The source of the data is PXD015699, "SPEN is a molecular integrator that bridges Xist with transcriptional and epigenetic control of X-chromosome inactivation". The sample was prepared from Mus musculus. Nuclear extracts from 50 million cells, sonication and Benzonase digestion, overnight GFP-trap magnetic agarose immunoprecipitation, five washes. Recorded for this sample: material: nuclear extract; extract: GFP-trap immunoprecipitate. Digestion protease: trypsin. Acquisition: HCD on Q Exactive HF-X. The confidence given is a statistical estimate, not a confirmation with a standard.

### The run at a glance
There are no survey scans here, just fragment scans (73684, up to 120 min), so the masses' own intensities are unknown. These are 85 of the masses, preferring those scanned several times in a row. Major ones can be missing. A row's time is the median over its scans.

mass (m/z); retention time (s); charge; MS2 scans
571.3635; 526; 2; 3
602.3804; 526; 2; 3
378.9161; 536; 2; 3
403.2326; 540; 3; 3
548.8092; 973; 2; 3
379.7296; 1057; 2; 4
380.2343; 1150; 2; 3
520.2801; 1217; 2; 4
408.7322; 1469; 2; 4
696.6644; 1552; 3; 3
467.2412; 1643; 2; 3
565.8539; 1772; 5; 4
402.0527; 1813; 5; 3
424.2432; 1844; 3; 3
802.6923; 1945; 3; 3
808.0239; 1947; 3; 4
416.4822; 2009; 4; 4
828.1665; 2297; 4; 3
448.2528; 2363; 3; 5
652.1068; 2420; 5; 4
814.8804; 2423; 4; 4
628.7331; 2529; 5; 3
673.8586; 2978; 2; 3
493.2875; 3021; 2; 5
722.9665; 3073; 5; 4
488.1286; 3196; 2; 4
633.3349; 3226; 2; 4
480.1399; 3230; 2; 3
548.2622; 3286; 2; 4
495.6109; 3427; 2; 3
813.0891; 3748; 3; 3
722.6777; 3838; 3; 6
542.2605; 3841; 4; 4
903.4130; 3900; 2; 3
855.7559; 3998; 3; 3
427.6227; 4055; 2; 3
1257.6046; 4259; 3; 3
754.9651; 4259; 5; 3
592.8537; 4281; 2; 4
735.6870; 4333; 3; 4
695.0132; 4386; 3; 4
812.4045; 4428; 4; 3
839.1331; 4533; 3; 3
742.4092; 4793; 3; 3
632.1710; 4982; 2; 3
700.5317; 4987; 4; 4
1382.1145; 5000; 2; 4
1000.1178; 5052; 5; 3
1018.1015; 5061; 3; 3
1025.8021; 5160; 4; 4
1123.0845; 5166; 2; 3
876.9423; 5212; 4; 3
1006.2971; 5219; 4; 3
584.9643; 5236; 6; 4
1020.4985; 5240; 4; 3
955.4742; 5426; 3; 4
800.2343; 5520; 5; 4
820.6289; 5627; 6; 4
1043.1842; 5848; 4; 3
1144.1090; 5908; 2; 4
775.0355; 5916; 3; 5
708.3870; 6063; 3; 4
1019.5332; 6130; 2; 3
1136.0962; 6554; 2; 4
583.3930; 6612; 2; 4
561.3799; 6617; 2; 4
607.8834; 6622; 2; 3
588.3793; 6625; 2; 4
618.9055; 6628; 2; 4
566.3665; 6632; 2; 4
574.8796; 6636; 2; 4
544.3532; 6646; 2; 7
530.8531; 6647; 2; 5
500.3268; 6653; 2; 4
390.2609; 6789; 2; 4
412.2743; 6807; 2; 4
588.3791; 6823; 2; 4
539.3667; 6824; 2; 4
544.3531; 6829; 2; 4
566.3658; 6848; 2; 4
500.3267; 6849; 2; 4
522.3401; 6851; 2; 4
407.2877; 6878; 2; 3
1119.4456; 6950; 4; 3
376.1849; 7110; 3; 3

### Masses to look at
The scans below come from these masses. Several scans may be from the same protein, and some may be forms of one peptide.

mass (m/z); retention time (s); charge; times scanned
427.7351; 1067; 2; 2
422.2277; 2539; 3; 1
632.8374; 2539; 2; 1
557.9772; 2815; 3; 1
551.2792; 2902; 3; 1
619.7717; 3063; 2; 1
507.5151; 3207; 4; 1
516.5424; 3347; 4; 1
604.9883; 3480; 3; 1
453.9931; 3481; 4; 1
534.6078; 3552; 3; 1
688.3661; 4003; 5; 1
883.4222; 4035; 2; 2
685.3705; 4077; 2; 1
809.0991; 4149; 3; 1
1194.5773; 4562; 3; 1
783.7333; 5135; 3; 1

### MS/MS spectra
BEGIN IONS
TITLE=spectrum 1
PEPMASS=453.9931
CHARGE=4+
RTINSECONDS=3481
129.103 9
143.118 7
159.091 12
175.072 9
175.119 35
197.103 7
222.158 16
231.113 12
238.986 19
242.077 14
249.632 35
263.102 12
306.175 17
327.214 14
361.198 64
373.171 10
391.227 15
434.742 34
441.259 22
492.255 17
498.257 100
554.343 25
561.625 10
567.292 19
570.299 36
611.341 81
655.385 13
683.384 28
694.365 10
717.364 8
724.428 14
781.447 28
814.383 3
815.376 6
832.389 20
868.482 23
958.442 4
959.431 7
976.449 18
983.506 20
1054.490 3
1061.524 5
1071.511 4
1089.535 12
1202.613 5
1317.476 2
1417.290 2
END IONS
Ion assignments:
- a2, 143.12
- imm. W, 159.09
- y1, 175.12
- y3++, 249.63
- internal-FD, 263.10
- y4++, 306.18
- b3, 327.21
- y2, 361.20
- internal-DSGL, 373.17
- y6++, 391.23
- y7++, 434.74
- internal-GRVQ, 441.26
- y8++, 492.26
- y3, 498.26
- b5, 554.34
- y14+++, 567.29
- y4, 611.34
- a6, 655.39
- b6, 683.38
- y5, 724.43
- y6, 781.45
- y7, 868.48
- y8, 983.51
- b10, 1089.54
- b11, 1202.61
Best hit: LGRVQEFDSGLLHWR
Posterior probability: 0.99

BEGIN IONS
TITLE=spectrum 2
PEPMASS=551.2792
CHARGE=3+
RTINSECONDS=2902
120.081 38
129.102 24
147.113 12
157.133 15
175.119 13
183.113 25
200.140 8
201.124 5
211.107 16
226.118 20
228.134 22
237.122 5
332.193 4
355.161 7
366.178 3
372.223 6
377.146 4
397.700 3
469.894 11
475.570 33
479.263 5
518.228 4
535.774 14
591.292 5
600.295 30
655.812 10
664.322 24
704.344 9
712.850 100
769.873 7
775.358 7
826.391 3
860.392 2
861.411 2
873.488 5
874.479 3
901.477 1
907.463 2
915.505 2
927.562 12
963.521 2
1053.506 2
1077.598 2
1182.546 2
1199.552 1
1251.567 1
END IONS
Ion assignments:
- y1, 175.12
- a2, 200.14
- b2-NH3, 211.11
- internal-PQ, 226.12
- b2, 228.13
- internal-PQE, 355.16
- y7++, 397.70
- y12+++, 475.57
- internal-PQEY, 518.23
- y9++, 535.77
- y10-H2O++, 591.29
- y10++, 600.30
- y11-NH3++, 655.81
- y11++, 664.32
- y12++, 712.85
- y13++, 769.87
- y9-NH3, 1053.51
- y10-NH3, 1182.55
Best hit: LNPQEYLTSTACRR
Posterior probability: 0.99

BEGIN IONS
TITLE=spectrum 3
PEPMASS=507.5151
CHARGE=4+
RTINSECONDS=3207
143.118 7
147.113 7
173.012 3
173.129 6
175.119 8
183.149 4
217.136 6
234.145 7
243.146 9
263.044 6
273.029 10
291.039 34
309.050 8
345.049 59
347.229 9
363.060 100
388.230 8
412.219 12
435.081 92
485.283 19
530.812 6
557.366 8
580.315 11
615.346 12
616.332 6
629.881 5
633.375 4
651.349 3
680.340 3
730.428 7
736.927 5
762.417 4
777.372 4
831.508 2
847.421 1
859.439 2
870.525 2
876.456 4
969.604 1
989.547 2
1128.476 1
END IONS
Ion assignments:
- y1, 147.11
- y2-H2O, 243.15
- b4, 412.22
- b6, 580.32
- y5, 615.35
- b7, 651.35
- y11-NH3++, 680.34
- y6, 762.42
- y7-NH3, 859.44
- y7, 876.46
- y8, 989.55
Best hit: SPQVPAAQQMLNFPEKNK
Posterior probability: 0.90

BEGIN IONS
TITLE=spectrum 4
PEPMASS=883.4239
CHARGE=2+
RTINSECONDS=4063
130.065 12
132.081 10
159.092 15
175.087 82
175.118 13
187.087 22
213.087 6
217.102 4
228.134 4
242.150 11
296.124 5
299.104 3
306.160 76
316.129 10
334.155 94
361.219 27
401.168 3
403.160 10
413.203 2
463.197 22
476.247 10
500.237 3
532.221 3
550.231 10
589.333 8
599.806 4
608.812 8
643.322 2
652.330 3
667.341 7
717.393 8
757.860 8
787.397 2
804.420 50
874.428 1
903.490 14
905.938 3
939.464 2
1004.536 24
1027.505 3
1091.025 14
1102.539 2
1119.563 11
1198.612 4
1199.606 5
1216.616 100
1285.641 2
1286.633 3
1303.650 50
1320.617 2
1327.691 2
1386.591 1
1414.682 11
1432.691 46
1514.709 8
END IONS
Ion assignments:
- imm. W, 159.09
- y1, 175.12
- internal-PD, 213.09
- internal-QL, 242.15
- a2, 306.16
- internal-WE, 316.13
- b2, 334.16
- y3, 361.22
- internal-SPDT, 401.17
- internal-WES, 403.16
- internal-PDTV, 413.20
- b3, 463.20
- y4, 476.25
- internal-PDTVS, 500.24
- b4-H2O, 532.22
- b4, 550.23
- y5, 589.33
- y11-H2O++, 599.81
- y11++, 608.81
- y12-H2O++, 643.32
- y12++, 652.33
- y6, 717.39
- y7-NH3, 787.40
- y7, 804.42
- y8, 903.49
- y9, 1004.54
- y10-NH3, 1102.54
- y10, 1119.56
- y11-H2O, 1198.61
- y11-H2O M+1, 1199.61
- y11, 1216.62
- y12-H2O, 1285.64
- y12-NH3, 1286.63
- y12, 1303.65
- y13-H2O, 1414.68
- y13, 1432.69
Best hit: FWESPDTVSQLDSVR
Posterior probability: 0.99

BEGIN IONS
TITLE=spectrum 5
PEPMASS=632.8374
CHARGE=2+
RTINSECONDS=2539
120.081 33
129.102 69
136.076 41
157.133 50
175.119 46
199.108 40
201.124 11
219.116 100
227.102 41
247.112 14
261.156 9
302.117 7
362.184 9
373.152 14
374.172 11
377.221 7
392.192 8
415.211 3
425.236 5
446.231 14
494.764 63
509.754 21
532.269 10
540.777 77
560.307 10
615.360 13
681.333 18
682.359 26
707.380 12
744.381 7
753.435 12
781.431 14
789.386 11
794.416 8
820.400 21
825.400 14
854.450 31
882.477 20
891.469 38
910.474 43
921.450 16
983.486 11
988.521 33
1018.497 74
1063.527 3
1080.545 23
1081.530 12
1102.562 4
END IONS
Ion assignments:
- imm. F, 120.08
- y1-H2O, 129.10
- a2, 157.13
- y2, 261.16
- internal-PEF, 374.17
- y9-NH3++, 532.27
- y9++, 540.78
- y5, 560.31
- y6, 707.38
- y7, 854.45
- y8, 983.49
- y9-NH3, 1063.53
- y9, 1080.55
Best hit: ALPEFFNGKNK
Posterior probability: 0.99
Likely co-fragmented peptide: LRGPSGGGVEPPLSQYQR (3+), giving y1 175.12, y5 681.33, b8 682.36, b9 781.43, y6 794.42, y7 891.47, b10 910.47, y8 988.52

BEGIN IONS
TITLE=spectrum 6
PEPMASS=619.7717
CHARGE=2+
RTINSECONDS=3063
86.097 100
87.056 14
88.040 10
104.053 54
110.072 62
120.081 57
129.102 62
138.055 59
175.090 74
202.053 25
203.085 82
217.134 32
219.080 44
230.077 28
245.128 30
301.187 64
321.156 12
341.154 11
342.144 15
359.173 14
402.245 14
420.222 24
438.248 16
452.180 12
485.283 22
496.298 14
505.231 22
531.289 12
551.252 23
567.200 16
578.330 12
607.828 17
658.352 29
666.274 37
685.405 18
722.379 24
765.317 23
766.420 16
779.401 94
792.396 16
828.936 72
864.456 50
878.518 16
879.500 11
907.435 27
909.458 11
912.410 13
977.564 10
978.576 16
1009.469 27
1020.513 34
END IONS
Ion assignments:
- a1, 87.06
- imm. D, 88.04
- imm. F, 120.08
- y1-H2O, 129.10
- b2, 230.08
- y4, 452.18
- y9++, 505.23
- y5, 567.20
- y6, 666.27
- y8, 912.41
- y9, 1009.47
Best hit: NDPFVVDCSDK
Posterior probability: 0.90

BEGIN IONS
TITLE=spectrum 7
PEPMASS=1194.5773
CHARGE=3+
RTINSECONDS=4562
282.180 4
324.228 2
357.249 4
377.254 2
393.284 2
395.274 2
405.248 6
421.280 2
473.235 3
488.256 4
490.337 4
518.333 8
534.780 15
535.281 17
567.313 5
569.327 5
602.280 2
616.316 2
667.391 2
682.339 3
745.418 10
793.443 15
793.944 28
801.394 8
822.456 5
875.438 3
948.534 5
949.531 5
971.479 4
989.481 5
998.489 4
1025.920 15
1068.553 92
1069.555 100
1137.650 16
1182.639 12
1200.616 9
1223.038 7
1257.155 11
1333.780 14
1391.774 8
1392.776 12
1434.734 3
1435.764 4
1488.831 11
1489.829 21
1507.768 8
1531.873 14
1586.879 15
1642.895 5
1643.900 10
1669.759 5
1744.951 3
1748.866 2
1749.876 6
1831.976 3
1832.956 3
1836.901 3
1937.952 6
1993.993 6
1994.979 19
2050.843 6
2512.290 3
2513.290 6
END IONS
Ion assignments:
- y3, 357.25
- b4, 473.24
- y10++, 569.33
- b5, 602.28
- y12++, 667.39
- b17++, 1025.92
- y10, 1137.65
- y21++, 1182.64
- b21++, 1223.04
- y12, 1333.78
- y14, 1531.87
- b29++, 1669.76
- b17, 2050.84
Best hit: SQKEEDEQEDLTKDMEDPTPVPNIEEVVLPK
Posterior probability: 0.90
Likely co-fragmented peptide: APLLGDGPRAPFNQEGQSTGPPPLIPGLGQQGAQGR (3+), giving b3 282.18, y5 488.26, b6 567.31, y6 616.32, y8 801.39, y11 1068.55, y14 1391.77, y15 1488.83, y17 1642.90, b17 1748.87

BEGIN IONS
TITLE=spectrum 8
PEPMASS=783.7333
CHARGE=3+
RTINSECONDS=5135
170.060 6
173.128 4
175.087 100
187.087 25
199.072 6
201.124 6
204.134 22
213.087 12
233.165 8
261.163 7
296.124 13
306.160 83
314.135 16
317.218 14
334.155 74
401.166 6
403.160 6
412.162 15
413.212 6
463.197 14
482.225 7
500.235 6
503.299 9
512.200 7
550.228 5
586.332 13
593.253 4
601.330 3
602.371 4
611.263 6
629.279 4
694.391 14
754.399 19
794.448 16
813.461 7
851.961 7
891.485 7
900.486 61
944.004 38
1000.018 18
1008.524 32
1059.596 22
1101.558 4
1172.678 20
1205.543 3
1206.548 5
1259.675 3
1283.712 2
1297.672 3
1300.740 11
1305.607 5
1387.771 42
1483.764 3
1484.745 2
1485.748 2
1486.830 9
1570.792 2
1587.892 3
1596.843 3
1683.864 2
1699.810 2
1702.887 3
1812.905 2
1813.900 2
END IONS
Compared with scan 4, the neutral mass is about 583.34 Da heavier. Recurring here: scan 4's b2, b3 and b4. Moved by the same mass: that scan's y4 to 1059.60 (y9 here), y5 to 1172.68 (y10 here), y6 to 1300.74 (y11 here), y7 to 1387.77 (y12 here), y8 to 1486.83 (y13 here).
Ion assignments:
- internal-TV-CO, 173.13
- internal-TV, 201.12
- y2, 204.13
- internal-PD, 213.09
- internal-ESP-H2O, 296.12
- a2, 306.16
- internal-ESP, 314.14
- y3, 317.22
- b2, 334.16
- internal-SPDT, 401.17
- internal-WES, 403.16
- b3, 463.20
- internal-PDTVS, 500.24
- y4, 503.30
- b4, 550.23
- y5, 602.37
- b5-H2O, 629.28
- y12++, 694.39
- y14++, 794.45
- y15++, 851.96
- y16-H2O++, 891.49
- y16++, 900.49
- y17++, 944.00
- y18-NH3++, 1000.02
- y18++, 1008.52
- y9, 1059.60
- y19++, 1101.56
- y10, 1172.68
- y11-NH3, 1283.71
- y11, 1300.74
- y12, 1387.77
- y13, 1486.83
- y14, 1587.89
Best hit: FWESPDTVSQLDSVRVWLGK
Posterior probability: 0.99

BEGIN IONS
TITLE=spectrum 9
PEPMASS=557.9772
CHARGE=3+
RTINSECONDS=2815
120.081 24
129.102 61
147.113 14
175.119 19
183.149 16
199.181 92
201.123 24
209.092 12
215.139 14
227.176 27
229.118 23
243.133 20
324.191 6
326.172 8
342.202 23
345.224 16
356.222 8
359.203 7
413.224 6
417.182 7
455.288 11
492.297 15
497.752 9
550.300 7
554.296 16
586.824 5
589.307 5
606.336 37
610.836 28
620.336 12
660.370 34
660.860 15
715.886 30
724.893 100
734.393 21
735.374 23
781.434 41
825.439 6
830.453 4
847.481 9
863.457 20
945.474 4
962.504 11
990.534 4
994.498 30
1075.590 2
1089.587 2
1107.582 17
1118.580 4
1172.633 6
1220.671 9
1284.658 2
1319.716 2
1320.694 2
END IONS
Ion assignments:
- imm. F, 120.08
- y1, 175.12
- y3, 345.22
- b7++, 413.22
- y4, 492.30
- y10++, 586.82
- y5-NH3, 589.31
- y5, 606.34
- y6, 734.39
- b7, 825.44
- y7-NH3, 830.45
- y7, 847.48
- y8-NH3, 945.47
- y8, 962.50
- y9, 1075.59
- y10, 1172.63
Best hit: NKEKPIDLQNFGLR
Posterior probability: 0.95

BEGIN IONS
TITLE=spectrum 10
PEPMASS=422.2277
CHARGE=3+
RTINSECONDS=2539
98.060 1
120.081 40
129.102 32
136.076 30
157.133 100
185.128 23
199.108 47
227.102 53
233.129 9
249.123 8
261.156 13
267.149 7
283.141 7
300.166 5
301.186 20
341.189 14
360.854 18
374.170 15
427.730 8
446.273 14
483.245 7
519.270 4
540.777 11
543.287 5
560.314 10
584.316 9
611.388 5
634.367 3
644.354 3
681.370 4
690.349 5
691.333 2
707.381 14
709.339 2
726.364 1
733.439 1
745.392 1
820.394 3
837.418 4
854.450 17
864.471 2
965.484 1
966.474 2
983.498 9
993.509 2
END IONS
Same neutral mass as scan 5, at another charge and at about the same time. Shared peaks include scan 5's y2, y5, y6, y7, y8 and y9++.
Ion assignments:
- imm. F, 120.08
- y1-H2O, 129.10
- a2, 157.13
- b2, 185.13
- internal-PE-CO, 199.11
- internal-PE, 227.10
- y2, 261.16
- internal-NGK, 300.17
- y9+++, 360.85
- internal-PEF, 374.17
- y7++, 427.73
- y4, 446.27
- y8-H2O++, 483.25
- y9++, 540.78
- y5-NH3, 543.29
- y5, 560.31
- y6, 707.38
- y7-NH3, 837.42
- y7, 854.45
- y8-H2O, 965.48
- y8-NH3, 966.47
- y8, 983.50
Best hit: ALPEFFNGKNK
Posterior probability: 0.99

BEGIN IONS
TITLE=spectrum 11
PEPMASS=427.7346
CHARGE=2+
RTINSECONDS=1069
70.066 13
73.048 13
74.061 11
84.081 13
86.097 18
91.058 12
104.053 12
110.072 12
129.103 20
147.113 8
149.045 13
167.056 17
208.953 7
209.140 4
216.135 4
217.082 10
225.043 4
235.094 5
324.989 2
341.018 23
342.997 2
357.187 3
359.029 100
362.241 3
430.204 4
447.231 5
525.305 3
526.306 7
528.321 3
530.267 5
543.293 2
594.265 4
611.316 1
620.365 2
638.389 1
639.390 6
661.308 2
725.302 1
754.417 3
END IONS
Ion assignments:
- a1, 74.06
- imm. K-NH3, 84.08
- imm. L/I, 86.10
- y1-H2O, 129.10
- y1, 147.11
- b2, 217.08
- y3, 362.24
- y4, 525.31
- y5, 638.39
Best hit: TDIYSKK
Posterior probability: 0.90

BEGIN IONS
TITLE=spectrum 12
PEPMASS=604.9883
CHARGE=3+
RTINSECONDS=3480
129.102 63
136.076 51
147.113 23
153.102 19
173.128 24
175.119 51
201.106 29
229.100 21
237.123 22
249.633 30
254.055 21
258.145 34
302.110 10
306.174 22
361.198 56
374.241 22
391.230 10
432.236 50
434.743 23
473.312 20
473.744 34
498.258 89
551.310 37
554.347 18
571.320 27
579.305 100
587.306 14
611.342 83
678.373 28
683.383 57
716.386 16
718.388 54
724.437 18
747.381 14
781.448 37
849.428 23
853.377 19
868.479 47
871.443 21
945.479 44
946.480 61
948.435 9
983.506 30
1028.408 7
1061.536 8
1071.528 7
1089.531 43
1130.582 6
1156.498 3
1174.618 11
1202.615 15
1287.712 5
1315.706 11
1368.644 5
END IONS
The same neutral mass as scan 1, at another charge and at about the same time. The peaks in common include that scan's y3++, y4, y4++, y6, y6++, y7, y7++ and y8.
Ion assignments:
- b2-H2O, 153.10
- y1, 175.12
- y3++, 249.63
- internal-SGL, 258.15
- y4++, 306.17
- y2, 361.20
- y6++, 391.23
- y7++, 434.74
- y3, 498.26
- b5, 554.35
- y4, 611.34
- b6, 683.38
- y6, 781.45
- y7, 868.48
- b8, 945.48
- y8, 983.51
- a10, 1061.54
- b10-H2O, 1071.53
- b10, 1089.53
- y9, 1130.58
- a11, 1174.62
- b11, 1202.62
- a12, 1287.71
- b12, 1315.71
Best hit: LGRVQEFDSGLLHWR
Posterior probability: 0.99
Likely co-fragmented peptide: YTPMFGPEIR (2+), giving y5 571.32, y6 718.39, y7 849.43, y8 946.48

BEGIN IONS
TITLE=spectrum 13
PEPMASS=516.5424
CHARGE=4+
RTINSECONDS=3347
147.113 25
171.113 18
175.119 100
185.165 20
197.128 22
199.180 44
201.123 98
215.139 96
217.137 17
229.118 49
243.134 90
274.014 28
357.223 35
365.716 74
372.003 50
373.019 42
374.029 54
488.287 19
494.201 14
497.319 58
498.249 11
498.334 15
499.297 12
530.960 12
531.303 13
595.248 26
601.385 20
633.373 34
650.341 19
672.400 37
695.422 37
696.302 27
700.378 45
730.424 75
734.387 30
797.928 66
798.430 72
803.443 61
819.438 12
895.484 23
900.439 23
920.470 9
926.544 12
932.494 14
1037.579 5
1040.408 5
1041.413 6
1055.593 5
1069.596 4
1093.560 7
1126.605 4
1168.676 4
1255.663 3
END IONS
Ion assignments:
- y1, 147.11
- a2, 215.14
- b2, 243.13
- y4, 497.32
- b11++, 633.37
- y6, 695.42
- internal-PSRPYV, 700.38
- y14++, 797.93
- y7, 798.43
- y8, 895.48
- b9, 1069.60
- b10, 1168.68
Best hit: IELLPSRPYVPCPTPPRK
Posterior probability: 0.90

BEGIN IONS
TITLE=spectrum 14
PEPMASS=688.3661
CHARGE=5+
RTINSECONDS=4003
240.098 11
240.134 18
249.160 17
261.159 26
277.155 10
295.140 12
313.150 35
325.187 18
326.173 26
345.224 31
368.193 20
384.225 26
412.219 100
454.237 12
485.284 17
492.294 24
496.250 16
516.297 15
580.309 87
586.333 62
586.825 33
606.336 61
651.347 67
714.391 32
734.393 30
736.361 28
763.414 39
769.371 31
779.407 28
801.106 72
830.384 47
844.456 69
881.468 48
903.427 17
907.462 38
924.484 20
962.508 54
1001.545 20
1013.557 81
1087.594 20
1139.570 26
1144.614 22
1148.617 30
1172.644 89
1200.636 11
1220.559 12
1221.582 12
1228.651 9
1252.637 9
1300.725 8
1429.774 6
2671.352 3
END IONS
Against scan 3, this peptide measures about 1410.76 Da heavier. Recurring here: that scan's b4, b6 and b7.
Ion assignments:
- internal-PAA, 240.13
- b3-H2O, 295.14
- b3, 313.15
- internal-PQV, 325.19
- internal-PID, 326.17
- y3, 345.22
- internal-PAAQ, 368.19
- a4, 384.23
- b4, 412.22
- y4, 492.29
- internal-PAAQQ, 496.25
- b6, 580.31
- y10++, 586.83
- y5, 606.34
- b7, 651.35
- y6, 734.39
- b8, 779.41
- y21+++, 844.46
- b9, 907.46
- y8, 962.51
- y17++, 1013.56
- y10, 1172.64
- y11, 1300.73
- y12, 1429.77
Best hit: SPQVPAAQQMLNFPEKNKEKPIDLQNFGLR
Posterior probability: 0.98

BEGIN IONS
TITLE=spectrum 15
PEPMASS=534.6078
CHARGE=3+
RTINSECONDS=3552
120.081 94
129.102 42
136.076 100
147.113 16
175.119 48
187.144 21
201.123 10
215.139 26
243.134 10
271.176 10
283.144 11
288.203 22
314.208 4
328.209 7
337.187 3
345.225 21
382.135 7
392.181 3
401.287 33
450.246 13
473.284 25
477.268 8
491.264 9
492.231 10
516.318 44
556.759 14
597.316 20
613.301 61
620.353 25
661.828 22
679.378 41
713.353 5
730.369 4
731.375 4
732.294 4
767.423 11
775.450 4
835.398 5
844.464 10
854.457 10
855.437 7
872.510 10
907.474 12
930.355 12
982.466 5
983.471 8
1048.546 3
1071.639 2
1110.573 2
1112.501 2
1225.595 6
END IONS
Ion assignments:
- imm. F, 120.08
- imm. Y, 136.08
- y1, 175.12
- a2, 283.14
- y3, 345.23
- y4, 473.28
- b9-NH3++, 556.76
- y5, 620.35
- y6, 767.42
- b7, 835.40
- y7, 854.46
- b8, 982.47
- y9, 1048.55
- b9-NH3, 1112.50
Best hit: YFKDPPSFFQVAR
Posterior probability: 0.99

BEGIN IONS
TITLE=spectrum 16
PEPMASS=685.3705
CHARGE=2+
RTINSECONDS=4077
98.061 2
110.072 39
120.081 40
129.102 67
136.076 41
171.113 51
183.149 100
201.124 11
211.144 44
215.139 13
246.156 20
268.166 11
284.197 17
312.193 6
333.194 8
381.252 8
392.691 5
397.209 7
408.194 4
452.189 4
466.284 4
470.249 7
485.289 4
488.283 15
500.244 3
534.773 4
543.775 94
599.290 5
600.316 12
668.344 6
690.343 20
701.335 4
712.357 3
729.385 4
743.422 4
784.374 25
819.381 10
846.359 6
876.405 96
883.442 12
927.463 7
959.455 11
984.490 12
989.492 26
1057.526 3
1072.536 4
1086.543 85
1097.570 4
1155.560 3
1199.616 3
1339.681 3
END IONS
Ion assignments:
- b2, 171.11
- internal-LP-CO, 183.15
- internal-LP, 211.14
- y2, 246.16
- internal-PIG, 268.17
- b3, 284.20
- b4, 381.25
- internal-PIGE, 397.21
- y4, 488.28
- y10-H2O++, 534.77
- y10++, 543.78
- y11++, 600.32
- y6, 690.34
- y7, 819.38
- y8, 876.41
- y9, 989.49
- y10, 1086.54
- y11, 1199.62
Best hit: GLLPIGESDLEAR
Posterior probability: 0.99
Likely co-fragmented peptide: AMDDGVKELLTVGQEHWK (3+), giving y2 333.19, y3 470.25, y4 599.29, y6 784.37, y7 883.44, b9 959.46, y8 984.49, b10 1072.54, y9 1097.57

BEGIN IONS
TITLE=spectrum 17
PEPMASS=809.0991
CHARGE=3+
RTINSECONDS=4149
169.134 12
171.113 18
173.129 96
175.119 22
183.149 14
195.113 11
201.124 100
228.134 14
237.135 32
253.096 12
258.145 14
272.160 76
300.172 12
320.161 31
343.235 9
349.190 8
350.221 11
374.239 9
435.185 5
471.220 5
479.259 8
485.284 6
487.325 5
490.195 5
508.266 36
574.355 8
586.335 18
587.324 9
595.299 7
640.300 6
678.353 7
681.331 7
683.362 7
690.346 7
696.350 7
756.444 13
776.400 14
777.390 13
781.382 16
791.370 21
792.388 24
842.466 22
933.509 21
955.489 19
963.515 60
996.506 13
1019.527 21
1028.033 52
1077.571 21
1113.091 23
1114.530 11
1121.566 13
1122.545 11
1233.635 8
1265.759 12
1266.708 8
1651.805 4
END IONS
Ion assignments:
- internal-AV, 171.11
- a2, 173.13
- b2, 201.12
- internal-VQ, 228.13
- y2-NH3, 258.15
- b3, 272.16
- y3, 374.24
- y4, 487.33
- y5, 574.36
- y13++, 756.44
- b9-H2O, 781.38
- b16-H2O++, 792.39
- y15++, 842.47
- y18++, 963.52
- y19-NH3++, 1019.53
- y19++, 1028.03
- y20++, 1077.57
- y21++, 1113.09
Best hit: SLAVEGNAGDFVGLDRLHSLVQK
Posterior probability: 0.90

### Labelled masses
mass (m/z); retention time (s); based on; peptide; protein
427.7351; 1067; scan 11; TDIYSKK; Smarcc1
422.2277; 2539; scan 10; ALPEFFNGKNK; Smarcc1 (or a close relative)
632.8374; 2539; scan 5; ALPEFFNGKNK; Smarcc1 (or a close relative)
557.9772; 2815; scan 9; NKEKPIDLQNFGLR; Smarcc1
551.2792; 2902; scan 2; LNPQEYLTSTACRR; Smarcc1 (or a close relative)
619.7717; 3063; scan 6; NDPFVVDCSDK; Arid1a
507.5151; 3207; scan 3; SPQVPAAQQMLNFPEKNK; Smarcc1
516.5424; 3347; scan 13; IELLPSRPYVPCPTPPRK; Arid1a
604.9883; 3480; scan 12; LGRVQEFDSGLLHWR; Arid1a
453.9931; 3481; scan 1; LGRVQEFDSGLLHWR; Arid1a
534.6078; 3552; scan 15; YFKDPPSFFQVAR; Znf518b
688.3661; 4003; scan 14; SPQVPAAQQMLNFPEKNKEKPIDLQNFGLR; Smarcc1
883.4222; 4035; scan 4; FWESPDTVSQLDSVR; Smarcc1
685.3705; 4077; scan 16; GLLPIGESDLEAR; Znf518b
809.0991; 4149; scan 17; SLAVEGNAGDFVGLDRLHSLVQK; Znf518b
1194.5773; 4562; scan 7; SQKEEDEQEDLTKDMEDPTPVPNIEEVVLPK; Smarcc1
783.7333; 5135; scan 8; FWESPDTVSQLDSVRVWLGK; Smarcc1

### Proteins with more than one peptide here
- Scans 1, 6, 12 and 13: 3 peptides of AT-rich interactive domain-containing protein 1A (Arid1a, A2BH40). These scans cover residues 1818-1843 and 1861-1878 of its 2283 residues.
- Scans 2, 3, 4, 5, 7, 8, 9, 10, 11 and 14: 9 peptides of SWI/SNF complex subunit SMARCC1 (Smarcc1, P97496). These scans cover residues 41-60, 356-386, 469-479, 499-512 and 572-608 of its 1104 residues. 2 of the peptides could also come from a close relative.
- Scans 15, 16 and 17: 3 peptides of Zinc finger protein 518B (Znf518b, B2RRE4). These scans cover residues 403-425, 540-552 and 912-924 of its 1077 residues.